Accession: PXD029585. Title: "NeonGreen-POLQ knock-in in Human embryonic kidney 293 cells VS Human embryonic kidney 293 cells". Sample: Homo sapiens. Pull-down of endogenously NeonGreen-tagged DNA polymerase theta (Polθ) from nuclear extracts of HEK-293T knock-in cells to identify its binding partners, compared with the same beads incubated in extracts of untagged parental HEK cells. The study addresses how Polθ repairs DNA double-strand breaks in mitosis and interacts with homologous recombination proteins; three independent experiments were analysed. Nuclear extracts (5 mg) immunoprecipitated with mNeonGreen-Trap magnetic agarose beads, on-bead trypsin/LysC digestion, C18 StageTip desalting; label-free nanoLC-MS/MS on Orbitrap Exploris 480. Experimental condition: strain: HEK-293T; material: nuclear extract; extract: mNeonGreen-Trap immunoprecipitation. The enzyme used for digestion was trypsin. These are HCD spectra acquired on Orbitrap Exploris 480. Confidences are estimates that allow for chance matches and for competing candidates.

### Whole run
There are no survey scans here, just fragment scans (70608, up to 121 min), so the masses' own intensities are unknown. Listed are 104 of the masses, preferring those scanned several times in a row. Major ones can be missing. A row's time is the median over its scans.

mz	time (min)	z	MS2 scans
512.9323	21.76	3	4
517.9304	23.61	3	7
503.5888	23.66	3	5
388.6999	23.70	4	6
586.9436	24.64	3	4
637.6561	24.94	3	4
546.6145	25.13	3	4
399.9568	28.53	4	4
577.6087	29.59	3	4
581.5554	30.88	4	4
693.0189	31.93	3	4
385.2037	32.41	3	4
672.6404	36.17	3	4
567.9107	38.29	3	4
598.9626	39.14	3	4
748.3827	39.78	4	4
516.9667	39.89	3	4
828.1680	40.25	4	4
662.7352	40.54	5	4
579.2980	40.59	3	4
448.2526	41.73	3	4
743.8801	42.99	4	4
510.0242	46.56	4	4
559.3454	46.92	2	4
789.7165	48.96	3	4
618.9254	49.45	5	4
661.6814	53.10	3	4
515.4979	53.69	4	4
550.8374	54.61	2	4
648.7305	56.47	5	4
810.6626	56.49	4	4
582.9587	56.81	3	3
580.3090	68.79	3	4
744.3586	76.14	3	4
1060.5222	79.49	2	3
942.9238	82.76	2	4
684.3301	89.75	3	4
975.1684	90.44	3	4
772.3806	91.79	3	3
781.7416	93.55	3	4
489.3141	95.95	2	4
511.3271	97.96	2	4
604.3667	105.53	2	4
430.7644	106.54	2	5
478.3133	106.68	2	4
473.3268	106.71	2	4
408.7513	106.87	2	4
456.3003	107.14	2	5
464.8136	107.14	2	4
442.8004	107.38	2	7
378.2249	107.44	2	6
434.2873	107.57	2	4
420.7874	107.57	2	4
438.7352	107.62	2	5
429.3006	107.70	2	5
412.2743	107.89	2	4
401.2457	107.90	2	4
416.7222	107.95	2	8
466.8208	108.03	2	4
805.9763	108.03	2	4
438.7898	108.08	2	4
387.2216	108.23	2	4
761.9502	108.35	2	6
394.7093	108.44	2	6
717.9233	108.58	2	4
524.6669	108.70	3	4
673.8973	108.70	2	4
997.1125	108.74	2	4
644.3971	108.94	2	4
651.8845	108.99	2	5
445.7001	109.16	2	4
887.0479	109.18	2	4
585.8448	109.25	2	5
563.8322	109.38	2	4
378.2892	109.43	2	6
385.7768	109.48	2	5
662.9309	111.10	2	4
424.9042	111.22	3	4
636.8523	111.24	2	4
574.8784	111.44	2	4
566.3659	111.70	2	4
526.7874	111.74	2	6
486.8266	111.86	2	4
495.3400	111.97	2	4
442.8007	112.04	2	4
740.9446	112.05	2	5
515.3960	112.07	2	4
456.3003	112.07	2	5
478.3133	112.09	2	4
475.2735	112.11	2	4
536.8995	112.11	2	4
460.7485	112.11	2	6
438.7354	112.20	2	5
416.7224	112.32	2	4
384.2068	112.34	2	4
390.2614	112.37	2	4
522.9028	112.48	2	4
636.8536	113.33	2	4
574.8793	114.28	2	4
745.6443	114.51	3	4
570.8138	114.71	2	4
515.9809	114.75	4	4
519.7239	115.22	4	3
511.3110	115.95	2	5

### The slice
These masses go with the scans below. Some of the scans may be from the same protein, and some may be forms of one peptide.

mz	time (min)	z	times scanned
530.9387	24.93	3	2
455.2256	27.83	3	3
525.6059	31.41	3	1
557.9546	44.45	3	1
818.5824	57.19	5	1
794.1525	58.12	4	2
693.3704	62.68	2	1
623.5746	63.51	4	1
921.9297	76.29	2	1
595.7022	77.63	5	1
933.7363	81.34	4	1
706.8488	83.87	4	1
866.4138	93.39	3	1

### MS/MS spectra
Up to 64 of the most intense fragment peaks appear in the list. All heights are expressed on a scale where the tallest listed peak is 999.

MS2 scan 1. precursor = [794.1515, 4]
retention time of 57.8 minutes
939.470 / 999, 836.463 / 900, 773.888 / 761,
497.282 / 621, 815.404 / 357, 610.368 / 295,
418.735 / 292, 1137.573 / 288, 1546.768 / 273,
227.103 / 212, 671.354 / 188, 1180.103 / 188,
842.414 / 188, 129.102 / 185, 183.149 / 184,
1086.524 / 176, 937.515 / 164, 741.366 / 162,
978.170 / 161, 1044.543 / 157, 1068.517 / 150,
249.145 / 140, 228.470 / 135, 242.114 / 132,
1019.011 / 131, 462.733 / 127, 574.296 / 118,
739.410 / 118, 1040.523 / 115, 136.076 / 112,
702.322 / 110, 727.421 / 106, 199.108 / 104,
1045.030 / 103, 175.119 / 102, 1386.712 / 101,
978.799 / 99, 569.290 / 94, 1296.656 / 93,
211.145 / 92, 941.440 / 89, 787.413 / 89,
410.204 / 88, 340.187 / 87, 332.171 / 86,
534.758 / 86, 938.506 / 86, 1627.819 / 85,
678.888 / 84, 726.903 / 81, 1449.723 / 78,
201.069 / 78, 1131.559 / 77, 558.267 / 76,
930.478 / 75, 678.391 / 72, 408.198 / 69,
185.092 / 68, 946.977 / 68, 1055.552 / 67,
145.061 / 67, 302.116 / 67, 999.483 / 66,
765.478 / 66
Candidate: SGPPPEHLPSSPLPPHPPSQPCTPELPAGPR
Chance of being right: 99%
Ion assignments:
* 145.061 = b2
* 175.119 = y1
* 183.149 = internal-LP-28
* 185.092 = internal-PS
* 199.108 = internal-TP
* 201.069 = internal-PC
* 211.145 = internal-LP
* 227.103 = internal-PE
* 242.114 = b3
* 249.145 = y5^2
* 302.116 = internal-PCT
* 332.171 = internal-PPH
* 340.187 = internal-PEL
* 410.204 = internal-PPSQ
* 418.735 = y8^2
* 497.282 = y5
* 534.758 = b11-18^2
* 558.267 = internal-PPPEH
* 569.290 = y11^2
* 574.296 = internal-PPEHL
* 610.368 = y6
* 671.354 = internal-PPPEHL
* 702.322 = b7
* 739.410 = y7
* 773.888 = y15^2
* 787.413 = a8
* 815.404 = b8
* 836.463 = y8
* 842.414 = y16^2
* 937.515 = y9
* 939.470 = y18^2
* 978.170 = y28^3
* 999.483 = b10
* 1019.011 = b20^2
* 1040.523 = y10
* 1044.543 = y20^2
* 1068.517 = b11-18
* 1086.524 = b11
* 1131.559 = y22^2
* 1137.573 = y11
* 1180.103 = y23^2
* 1296.656 = b13
* 1449.723 = y14
* 1546.768 = y15
* 1627.819 = b16

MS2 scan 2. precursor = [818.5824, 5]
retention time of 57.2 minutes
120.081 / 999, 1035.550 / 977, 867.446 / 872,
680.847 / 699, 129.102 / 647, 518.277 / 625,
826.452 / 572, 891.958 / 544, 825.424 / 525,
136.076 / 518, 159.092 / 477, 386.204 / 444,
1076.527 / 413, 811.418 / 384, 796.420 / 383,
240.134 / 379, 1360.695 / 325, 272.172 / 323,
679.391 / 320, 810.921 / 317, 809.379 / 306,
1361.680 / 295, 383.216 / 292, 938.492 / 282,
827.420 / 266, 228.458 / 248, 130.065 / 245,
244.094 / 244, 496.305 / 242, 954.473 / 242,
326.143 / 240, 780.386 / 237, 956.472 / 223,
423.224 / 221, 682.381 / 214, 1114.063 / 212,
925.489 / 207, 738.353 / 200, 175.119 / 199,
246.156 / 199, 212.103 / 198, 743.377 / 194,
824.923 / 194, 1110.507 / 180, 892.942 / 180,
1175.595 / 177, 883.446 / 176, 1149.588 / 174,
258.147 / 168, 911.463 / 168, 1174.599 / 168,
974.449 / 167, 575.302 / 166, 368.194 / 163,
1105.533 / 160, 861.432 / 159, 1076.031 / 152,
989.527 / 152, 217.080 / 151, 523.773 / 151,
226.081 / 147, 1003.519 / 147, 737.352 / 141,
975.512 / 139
Candidate: EKQPSEGAFSENNAENESGGDKPPIDPNNPAANWLHAR via the M+1 peak
Chance of being right: 85%
Ion assignments:
* 120.081 = immonium F
* 159.092 = immonium W
* 175.119 = y1
* 212.103 = internal-PN
* 217.080 = internal-SE
* 226.081 = internal-EN-18
* 240.134 = b2-18
* 244.094 = internal-EN
* 246.156 = y2
* 258.147 = b2
* 326.143 = internal-PNN
* 368.194 = b3-18
* 383.216 = y3
* 386.204 = b3
* 423.224 = internal-PPID
* 496.305 = y4
* 518.277 = y9^2
* 575.302 = y10^2
* 680.847 = y12^2
* 682.381 = y5
* 738.353 = y13^2
* 796.420 = y6
* 809.379 = b8-18
* 867.446 = y7
* 883.446 = y16-17^2
* 891.958 = y16^2
* 938.492 = y8
* 974.449 = b9
* 1035.550 = y9
* 1105.533 = y21-17^2
* 1114.063 = y21^2
* 1149.588 = y10
* 1360.695 = y12

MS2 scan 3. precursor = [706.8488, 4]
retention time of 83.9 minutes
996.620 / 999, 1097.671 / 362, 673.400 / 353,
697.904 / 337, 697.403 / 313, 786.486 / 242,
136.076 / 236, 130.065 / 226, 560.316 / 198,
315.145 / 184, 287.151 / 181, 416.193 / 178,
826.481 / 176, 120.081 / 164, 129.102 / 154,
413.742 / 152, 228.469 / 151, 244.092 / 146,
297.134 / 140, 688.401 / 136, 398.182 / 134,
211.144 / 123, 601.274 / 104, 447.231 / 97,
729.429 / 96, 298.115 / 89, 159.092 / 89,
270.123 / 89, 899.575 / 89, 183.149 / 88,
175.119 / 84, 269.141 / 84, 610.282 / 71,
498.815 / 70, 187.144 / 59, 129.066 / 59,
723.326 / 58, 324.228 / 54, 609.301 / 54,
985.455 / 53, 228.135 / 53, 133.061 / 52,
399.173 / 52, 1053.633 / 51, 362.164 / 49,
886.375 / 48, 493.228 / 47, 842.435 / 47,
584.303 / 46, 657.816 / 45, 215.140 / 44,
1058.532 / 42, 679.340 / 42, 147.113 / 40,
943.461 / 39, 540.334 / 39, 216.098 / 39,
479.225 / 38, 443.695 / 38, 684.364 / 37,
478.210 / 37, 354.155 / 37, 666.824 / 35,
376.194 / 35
Candidate: ARHGGEDYVFSLLTGYCEPPTGVSLR
Chance of being right: 90%
Ion assignments:
* 120.081 = immonium F
* 136.076 = immonium Y
* 175.119 = y1
* 362.164 = b7^2
* 413.742 = y8^2
* 443.695 = b8^2
* 493.228 = b9^2
* 601.274 = b11-18^2
* 610.282 = b11^2
* 657.816 = b12-18^2
* 666.824 = b12^2
* 723.326 = b7
* 729.429 = y7
* 826.481 = y8
* 886.375 = b8
* 985.455 = b9
* 1058.532 = y10
Likely interfering peptide: QWTPLIILANSR/2 at m/z 706.41, with b2 315.145, y3 376.194, b3 416.193, y4 447.231, y5 560.316, y6 673.400, y7 786.486, y8 899.575, y9 996.620, y10 1097.671

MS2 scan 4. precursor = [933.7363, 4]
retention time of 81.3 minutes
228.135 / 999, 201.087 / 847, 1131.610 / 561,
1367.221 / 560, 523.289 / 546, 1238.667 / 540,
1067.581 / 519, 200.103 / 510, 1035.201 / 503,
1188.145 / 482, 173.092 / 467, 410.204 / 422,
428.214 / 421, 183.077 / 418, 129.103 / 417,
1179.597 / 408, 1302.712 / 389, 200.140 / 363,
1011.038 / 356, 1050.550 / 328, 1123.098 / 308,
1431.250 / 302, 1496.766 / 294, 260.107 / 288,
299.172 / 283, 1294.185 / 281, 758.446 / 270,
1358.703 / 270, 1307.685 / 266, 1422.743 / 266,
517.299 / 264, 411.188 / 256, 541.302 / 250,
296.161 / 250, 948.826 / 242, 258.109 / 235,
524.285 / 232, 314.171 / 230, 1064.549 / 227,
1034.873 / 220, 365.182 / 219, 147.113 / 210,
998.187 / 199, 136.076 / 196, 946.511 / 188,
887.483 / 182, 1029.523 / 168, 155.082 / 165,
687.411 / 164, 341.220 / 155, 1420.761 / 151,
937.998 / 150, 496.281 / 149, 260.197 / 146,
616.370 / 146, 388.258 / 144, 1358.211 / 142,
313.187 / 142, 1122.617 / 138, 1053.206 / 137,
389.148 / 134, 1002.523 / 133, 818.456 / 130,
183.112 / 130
Candidate: EALNLAQMQEQTLQLEQQSKLKEYEAAVEQLK
Chance of being right: 99%
Ion assignments:
* 129.103 = y1-18
* 136.076 = immonium Y
* 147.113 = y1
* 173.092 = a2
* 183.077 = b2-18
* 200.103 = internal-AQ
* 200.140 = internal-LN-28
* 201.087 = b2
* 228.135 = internal-LN
* 258.109 = internal-QE
* 260.107 = internal-QM
* 260.197 = y2
* 296.161 = b3-18
* 299.172 = internal-ALN
* 313.187 = internal-LAQ
* 314.171 = b3
* 341.220 = internal-LNL
* 388.258 = y3
* 389.148 = internal-MQE
* 410.204 = b4-18
* 411.188 = b4-17
* 428.214 = b4
* 517.299 = y4
* 523.289 = b5-18
* 541.302 = b5
* 616.370 = y5
* 687.411 = y6
* 758.446 = y7
* 818.456 = y14^2
* 887.483 = y8
* 937.998 = y16-17^2
* 946.511 = y16^2
* 998.187 = y25^3
* 1002.523 = y17-17^2
* 1011.038 = y17^2
* 1050.550 = y9
* 1064.549 = y27^3
* 1067.581 = y18^2
* 1122.617 = y19-18^2
* 1123.098 = y19-17^2
* 1131.610 = y19^2
* 1179.597 = y10
* 1188.145 = y20^2
* 1238.667 = y21^2
* 1294.185 = y22-17^2
* 1302.712 = y22^2
* 1307.685 = y11
* 1358.211 = y23-18^2
* 1358.703 = y23-17^2
* 1367.221 = y23^2
* 1420.761 = y12
* 1422.743 = y24-17^2
* 1431.250 = y24^2
* 1496.766 = y25^2

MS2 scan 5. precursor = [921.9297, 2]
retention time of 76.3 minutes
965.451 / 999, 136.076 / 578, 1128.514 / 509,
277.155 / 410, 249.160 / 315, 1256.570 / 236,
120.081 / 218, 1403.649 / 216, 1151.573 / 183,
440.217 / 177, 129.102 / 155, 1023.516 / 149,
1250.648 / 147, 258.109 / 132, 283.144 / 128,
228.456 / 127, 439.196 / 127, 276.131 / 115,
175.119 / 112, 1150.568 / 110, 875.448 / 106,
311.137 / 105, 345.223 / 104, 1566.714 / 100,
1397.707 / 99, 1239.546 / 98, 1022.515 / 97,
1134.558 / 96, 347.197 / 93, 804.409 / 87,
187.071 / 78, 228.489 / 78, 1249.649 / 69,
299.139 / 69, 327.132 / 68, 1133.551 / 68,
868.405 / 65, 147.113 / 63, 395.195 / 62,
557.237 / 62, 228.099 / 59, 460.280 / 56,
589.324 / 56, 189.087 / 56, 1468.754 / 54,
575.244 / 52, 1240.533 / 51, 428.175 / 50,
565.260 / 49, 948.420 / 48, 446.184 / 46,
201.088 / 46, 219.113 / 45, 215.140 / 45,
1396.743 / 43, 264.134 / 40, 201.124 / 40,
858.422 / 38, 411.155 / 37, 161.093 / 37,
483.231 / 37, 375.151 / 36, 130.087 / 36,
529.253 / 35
Candidate: LYYFQYPCYQEGLR
Chance of being right: 99%
Ion assignments:
* 120.081 = immonium F
* 136.076 = immonium Y
* 175.119 = y1
* 187.071 = internal-EG
* 249.160 = a2
* 258.109 = internal-QE
* 277.155 = b2
* 283.144 = internal-YF-28
* 299.139 = internal-YY-28
* 311.137 = internal-YF
* 327.132 = internal-YY
* 345.223 = y3
* 439.196 = internal-YFQ
* 440.217 = b3
* 483.231 = y8^2
* 868.405 = y7
* 948.420 = y8-17
* 965.451 = y8
* 1128.514 = y9
* 1239.546 = y10-17
* 1256.570 = y10
* 1403.649 = y11
* 1566.714 = y12
Likely interfering peptide: STGEAFVQFASQEIAEK/2 at m/z 921.45, with y1 147.113, b2 189.087, b4 375.151, y4 460.280, y5 589.324, y7 804.409, y8 875.448, y9 1022.515, y10 1150.568, y11 1249.649

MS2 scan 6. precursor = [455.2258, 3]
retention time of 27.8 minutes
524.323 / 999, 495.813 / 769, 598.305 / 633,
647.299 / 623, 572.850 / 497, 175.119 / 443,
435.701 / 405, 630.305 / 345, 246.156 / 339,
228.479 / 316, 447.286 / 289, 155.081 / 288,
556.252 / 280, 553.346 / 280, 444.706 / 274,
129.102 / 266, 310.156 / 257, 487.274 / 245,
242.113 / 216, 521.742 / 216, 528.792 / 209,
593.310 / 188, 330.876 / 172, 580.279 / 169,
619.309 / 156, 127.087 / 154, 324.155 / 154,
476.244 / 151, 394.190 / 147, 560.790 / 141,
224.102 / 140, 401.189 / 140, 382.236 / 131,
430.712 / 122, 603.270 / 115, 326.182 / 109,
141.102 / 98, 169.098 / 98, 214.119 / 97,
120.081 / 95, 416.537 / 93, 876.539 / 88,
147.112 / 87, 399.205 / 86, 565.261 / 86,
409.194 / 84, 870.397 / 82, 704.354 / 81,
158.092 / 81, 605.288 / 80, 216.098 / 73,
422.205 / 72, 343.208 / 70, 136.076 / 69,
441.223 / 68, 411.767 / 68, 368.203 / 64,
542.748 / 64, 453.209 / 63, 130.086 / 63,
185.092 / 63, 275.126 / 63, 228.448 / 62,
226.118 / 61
Candidate: NEM(+15.99)LRVETEAR
Chance of being right: 90%
Ion assignments:
* 158.092 = y1-17
* 175.119 = y1
* 216.098 = a2
* 246.156 = y2
* 476.244 = y4
* 487.274 = y8^2
* 528.792 = y9-64^2
* 560.790 = y9^2
* 605.288 = y5
* 704.354 = y6
Likely interfering peptide: HRDTHPGSPGSPGPALRPLPAR/5 at m/z 455.45, with y3 343.208, b3 409.194, y5 553.346, b5 647.299

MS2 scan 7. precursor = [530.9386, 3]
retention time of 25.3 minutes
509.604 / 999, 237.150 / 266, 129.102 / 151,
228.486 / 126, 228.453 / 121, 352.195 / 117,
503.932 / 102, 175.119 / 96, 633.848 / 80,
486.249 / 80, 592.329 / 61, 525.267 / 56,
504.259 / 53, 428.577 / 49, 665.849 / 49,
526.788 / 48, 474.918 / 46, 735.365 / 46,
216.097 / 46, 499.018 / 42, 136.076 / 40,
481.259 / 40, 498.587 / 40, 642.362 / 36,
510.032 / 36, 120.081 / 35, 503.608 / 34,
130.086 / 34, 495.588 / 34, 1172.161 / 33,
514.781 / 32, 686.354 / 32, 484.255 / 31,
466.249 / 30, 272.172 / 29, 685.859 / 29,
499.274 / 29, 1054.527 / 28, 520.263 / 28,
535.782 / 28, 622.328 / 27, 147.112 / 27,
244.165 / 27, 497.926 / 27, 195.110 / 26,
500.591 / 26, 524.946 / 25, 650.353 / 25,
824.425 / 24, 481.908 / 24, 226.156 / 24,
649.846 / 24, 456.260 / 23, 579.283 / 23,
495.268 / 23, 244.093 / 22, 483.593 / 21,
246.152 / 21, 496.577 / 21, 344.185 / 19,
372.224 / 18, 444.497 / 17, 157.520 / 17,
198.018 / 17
Candidate: NEM(+15.99)LRVETEARAR
Chance of being right: 99%
Ion assignments:
* 175.119 = y1
* 216.097 = a2
* 237.150 = y4^2
* 244.093 = b2
* 246.152 = y2
* 352.195 = y6^2
* 456.260 = y4-17
* 466.249 = y8^2
* 509.604 = precursor-64^3
* 525.267 = precursor-17^3
* 535.782 = y9-17^2
* 592.329 = y10-17^2
* 665.849 = y11-17^2
* 686.354 = y6-17
* 824.425 = b7-64

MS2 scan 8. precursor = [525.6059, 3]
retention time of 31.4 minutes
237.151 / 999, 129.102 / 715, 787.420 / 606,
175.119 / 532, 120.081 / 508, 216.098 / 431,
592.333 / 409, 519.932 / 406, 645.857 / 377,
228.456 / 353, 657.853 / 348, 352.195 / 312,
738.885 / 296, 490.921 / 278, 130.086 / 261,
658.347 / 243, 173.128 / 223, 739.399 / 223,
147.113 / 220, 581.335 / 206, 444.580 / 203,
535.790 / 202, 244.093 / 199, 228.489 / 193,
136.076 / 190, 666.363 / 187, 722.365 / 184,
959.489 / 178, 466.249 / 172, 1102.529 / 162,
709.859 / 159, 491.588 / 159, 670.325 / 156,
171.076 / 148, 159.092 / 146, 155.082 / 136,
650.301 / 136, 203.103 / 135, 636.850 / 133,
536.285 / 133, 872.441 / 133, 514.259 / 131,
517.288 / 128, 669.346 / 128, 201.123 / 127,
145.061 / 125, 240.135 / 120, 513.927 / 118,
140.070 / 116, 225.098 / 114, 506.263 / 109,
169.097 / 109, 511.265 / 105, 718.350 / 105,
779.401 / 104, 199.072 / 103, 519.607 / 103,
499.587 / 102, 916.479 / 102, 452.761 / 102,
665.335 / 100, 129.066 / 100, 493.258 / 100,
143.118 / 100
Against scan 7, this peptide measures about 16.00 Da lighter. The peaks in common include scan 7's b2, y1, y4^2, y6^2 and y8^2.
Candidate: NEMLRVETEARAR
Chance of being right: 99%
Ion assignments:
* 175.119 = y1
* 216.098 = a2
* 237.151 = y4^2
* 244.093 = b2
* 352.195 = y6^2
* 444.580 = y11^3
* 466.249 = y8^2
* 519.607 = precursor-18^3
* 519.932 = precursor-17^3
* 535.790 = y9-17^2
* 592.333 = y10-17^2
* 657.853 = y11-17^2
* 665.335 = b11^2
* 666.363 = y11^2
* 722.365 = y12-17^2
* 872.441 = b7
* 1102.529 = b9

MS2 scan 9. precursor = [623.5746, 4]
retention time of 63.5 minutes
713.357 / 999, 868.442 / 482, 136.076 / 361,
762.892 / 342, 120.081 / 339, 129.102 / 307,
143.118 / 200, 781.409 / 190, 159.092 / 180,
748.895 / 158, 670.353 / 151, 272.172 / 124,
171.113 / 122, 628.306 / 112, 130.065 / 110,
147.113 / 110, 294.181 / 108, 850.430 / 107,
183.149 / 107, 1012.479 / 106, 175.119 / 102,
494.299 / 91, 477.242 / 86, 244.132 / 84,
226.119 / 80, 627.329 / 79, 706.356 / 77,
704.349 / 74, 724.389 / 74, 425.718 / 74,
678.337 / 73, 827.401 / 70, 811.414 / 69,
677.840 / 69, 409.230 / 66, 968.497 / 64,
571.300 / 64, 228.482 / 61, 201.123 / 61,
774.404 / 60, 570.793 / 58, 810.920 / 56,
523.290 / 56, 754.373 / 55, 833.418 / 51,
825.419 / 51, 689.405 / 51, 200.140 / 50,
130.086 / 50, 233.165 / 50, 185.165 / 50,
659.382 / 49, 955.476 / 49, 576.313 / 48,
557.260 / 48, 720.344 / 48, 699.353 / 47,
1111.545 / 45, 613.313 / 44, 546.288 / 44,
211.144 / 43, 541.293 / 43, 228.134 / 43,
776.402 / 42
Candidate: AVDKGQGAQRLEGDVVSGTESLFK
Chance of being right: 90%
Ion assignments:
* 120.081 = immonium F
* 129.102 = y1-18
* 130.086 = y1-17
* 143.118 = a2
* 147.113 = y1
* 171.113 = b2
* 201.123 = internal-SL
* 294.181 = y2
* 425.718 = y8-18^2
* 494.299 = y4
* 546.288 = y15^3
* 627.329 = b12^2
* 704.349 = b14-18^2
* 713.357 = b14^2
* 724.389 = y6
* 754.373 = b15-17^2
* 762.892 = b15^2
* 781.409 = y7
* 850.430 = y8-18
* 868.442 = y8

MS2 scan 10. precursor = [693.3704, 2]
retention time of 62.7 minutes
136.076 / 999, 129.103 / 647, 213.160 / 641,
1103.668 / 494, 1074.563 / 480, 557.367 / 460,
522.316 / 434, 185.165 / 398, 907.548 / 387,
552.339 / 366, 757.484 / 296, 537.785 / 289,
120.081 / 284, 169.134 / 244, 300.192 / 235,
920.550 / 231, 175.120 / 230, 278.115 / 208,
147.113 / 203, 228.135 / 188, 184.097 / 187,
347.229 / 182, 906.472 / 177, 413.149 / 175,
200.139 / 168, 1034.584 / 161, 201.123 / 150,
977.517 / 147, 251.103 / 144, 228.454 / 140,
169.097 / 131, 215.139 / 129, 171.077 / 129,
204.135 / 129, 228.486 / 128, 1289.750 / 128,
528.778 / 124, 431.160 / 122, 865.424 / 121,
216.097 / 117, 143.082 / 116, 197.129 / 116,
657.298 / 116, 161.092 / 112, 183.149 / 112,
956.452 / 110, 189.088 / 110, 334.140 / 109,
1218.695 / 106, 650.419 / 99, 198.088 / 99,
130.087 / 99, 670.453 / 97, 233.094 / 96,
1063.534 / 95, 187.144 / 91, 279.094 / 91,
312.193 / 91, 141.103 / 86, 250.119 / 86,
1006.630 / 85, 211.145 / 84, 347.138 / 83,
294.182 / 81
Candidate: STYNYSLPITVK
Chance of being right: 99%
Ion assignments:
* 129.103 = y1-18
* 130.087 = y1-17
* 136.076 = immonium Y
* 147.113 = y1
* 161.092 = a2
* 171.077 = b2-18
* 189.088 = b2
* 294.182 = internal-PIT-18
* 312.193 = internal-PIT
* 334.140 = b3-18
* 347.229 = y3
* 557.367 = y5
* 670.453 = y6
* 757.484 = y7
* 920.550 = y8
* 1034.584 = y9
Likely interfering peptide: QSMTLNLADPVGSLKPHLR/3 at m/z 693.05, with y1 175.120, b2 216.097, b3 347.138, y4 522.316, y8 907.548, y10 1103.668, y11 1218.695

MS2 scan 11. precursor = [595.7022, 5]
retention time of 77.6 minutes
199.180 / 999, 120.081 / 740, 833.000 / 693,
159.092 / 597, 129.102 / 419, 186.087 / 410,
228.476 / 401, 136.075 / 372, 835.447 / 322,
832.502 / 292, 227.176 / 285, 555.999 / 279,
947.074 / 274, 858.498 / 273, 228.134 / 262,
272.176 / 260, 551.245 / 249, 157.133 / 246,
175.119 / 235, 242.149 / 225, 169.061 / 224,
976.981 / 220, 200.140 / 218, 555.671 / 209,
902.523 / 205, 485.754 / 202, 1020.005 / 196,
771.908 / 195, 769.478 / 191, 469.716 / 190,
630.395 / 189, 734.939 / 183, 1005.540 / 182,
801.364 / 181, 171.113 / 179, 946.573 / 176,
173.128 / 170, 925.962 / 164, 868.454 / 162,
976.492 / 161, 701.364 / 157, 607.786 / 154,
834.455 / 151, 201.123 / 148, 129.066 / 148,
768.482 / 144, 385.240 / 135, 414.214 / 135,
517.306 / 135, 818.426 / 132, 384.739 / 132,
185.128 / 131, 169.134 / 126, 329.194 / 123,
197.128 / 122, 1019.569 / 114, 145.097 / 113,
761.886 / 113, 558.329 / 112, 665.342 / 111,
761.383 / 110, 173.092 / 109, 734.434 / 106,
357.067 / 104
Candidate: ATEEISKDLRATLNAFLYHMGQHSNK
Chance of being right: 60%
Ion assignments:
* 120.081 = immonium F
* 129.102 = y1-18
* 136.075 = immonium Y
* 145.097 = a2
* 173.092 = b2
* 469.716 = y8^2
* 551.245 = y9^2
* 607.786 = y10^2
* 771.908 = b14^2
* 801.364 = y7

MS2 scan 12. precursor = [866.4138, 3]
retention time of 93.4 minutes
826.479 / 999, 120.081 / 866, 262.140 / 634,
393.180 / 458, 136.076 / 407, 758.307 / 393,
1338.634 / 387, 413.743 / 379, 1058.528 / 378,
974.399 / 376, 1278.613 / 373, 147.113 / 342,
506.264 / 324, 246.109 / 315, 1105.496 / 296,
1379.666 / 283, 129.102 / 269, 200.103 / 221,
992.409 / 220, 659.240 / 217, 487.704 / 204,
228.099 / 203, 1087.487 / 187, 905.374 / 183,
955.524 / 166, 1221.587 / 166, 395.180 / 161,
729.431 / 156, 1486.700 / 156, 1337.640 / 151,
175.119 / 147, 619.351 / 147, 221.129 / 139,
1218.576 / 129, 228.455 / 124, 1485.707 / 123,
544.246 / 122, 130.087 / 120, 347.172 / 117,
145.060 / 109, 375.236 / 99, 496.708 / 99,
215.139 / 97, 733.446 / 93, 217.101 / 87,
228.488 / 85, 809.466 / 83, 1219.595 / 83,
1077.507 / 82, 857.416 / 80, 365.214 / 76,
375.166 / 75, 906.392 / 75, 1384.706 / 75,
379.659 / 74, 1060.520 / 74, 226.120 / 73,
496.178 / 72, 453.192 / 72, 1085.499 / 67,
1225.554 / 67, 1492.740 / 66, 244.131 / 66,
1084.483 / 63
Against scan 3, this peptide measures about 227.15 Da lighter. The peaks in common include scan 3's y1, y7, y8, y8^2 and y10. Shifted by that mass, divided by the ion's charge: that scan's b7 to 496.178 (b5 here), b8 to 659.240 (b6 here), b9 to 758.307 (b7 here), b9^2 to 379.659 (b7^2 here), b11^2 to 496.708 (b9^2 here).
Candidate: HGGEDYVFSLLTGYCEPPTGVSLR
Chance of being right: 99%
Ion assignments:
* 120.081 = immonium F
* 136.076 = immonium Y
* 175.119 = y1
* 215.139 = internal-LT
* 226.120 = internal-GVS-18
* 244.131 = internal-GVS
* 365.214 = y7^2
* 375.236 = y3
* 379.659 = b7^2
* 413.743 = y8^2
* 453.192 = b8^2
* 487.704 = b9-18^2
* 496.178 = b5
* 496.708 = b9^2
* 544.246 = b10-18^2
* 659.240 = b6
* 729.431 = y7
* 758.307 = b7
* 826.479 = y8
* 905.374 = b8
* 955.524 = y9
* 974.399 = b9-18
* 992.409 = b9
* 1058.528 = y10
* 1087.487 = b10-18
* 1105.496 = b10
* 1218.576 = b11
* 1221.587 = y11
* 1278.613 = y12
* 1379.666 = y13
* 1492.740 = y14

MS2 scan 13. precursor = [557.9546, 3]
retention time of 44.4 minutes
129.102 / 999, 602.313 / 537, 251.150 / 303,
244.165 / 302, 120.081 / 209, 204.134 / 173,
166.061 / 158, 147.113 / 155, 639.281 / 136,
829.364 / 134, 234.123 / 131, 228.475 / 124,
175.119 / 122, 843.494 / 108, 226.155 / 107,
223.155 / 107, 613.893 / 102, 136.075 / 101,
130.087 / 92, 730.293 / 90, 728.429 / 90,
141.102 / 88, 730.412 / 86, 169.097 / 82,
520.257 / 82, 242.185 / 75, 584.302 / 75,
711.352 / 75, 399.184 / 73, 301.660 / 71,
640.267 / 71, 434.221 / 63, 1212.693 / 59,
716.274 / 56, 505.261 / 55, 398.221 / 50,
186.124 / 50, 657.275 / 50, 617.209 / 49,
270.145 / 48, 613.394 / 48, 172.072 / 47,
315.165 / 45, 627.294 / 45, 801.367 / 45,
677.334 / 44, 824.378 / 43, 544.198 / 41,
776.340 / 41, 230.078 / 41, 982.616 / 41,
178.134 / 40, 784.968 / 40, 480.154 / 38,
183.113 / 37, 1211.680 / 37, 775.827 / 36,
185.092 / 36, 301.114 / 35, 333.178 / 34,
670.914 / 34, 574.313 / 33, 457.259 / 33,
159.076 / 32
Candidate: LHFDNCVLKPATEGK
Chance of being right: 99%
Ion assignments:
* 120.081 = immonium F
* 129.102 = y1-18
* 130.087 = y1-17
* 147.113 = y1
* 186.124 = y2-18
* 204.134 = y2
* 223.155 = a2
* 251.150 = b2
* 270.145 = internal-PAT
* 301.660 = y6^2
* 315.165 = y3-18
* 333.178 = y3
* 398.221 = b3
* 399.184 = internal-PATE
* 434.221 = y4
* 480.154 = internal-FDNC
* 505.261 = y5
* 520.257 = y14^3
* 584.302 = b10^2
* 602.313 = y6
* 627.294 = b5
* 711.352 = y13^2
* 730.293 = b6
* 730.412 = y7
* 801.367 = a7
* 829.364 = b7
* 843.494 = y8

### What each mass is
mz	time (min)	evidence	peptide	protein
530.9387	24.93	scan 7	NEM(+15.99)LRVETEARAR	ATAD3B
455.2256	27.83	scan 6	NEM(+15.99)LRVETEAR	ATAD3B
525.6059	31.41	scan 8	NEMLRVETEARAR	ATAD3B
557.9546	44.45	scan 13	LHFDNCVLKPATEGK	ATAD3B
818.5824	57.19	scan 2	EKQPSEGAFSENNAENESGGDKPPIDPNNPAANWLHAR via the M+1 peak	HOXA9
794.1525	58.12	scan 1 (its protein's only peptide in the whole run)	SGPPPEHLPSSPLPPHPPSQPCTPELPAGPR	KIF18B (rests on one peptide)
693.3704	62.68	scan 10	STYNYSLPITVK	GTF3C5
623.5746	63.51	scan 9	AVDKGQGAQRLEGDVVSGTESLFK	ZNF142
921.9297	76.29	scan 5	LYYFQYPCYQEGLR	APOBEC3C
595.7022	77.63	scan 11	ATEEISKDLRATLNAFLYHMGQHSNK (uncertain)	ATAD3B, if the peptide is right
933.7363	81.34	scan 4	EALNLAQMQEQTLQLEQQSKLKEYEAAVEQLK	ATAD3B
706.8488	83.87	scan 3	ARHGGEDYVFSLLTGYCEPPTGVSLR	CYC1
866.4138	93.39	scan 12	HGGEDYVFSLLTGYCEPPTGVSLR	CYC1

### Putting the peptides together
- Scans 3 and 12: 2 peptides of Cytochrome c1, heme protein, mitochondrial (CYC1, P08574). These scans cover residues 203-228 of its 325 residues.
- Scans 4, 6, 7, 8 and 13: 4 peptides of ATPase family AAA domain-containing protein 3B (ATAD3B, Q5T9A4). These scans cover residues 73-104, 184-196 and 487-501 of its 648 residues. Scan 11 may belong here too.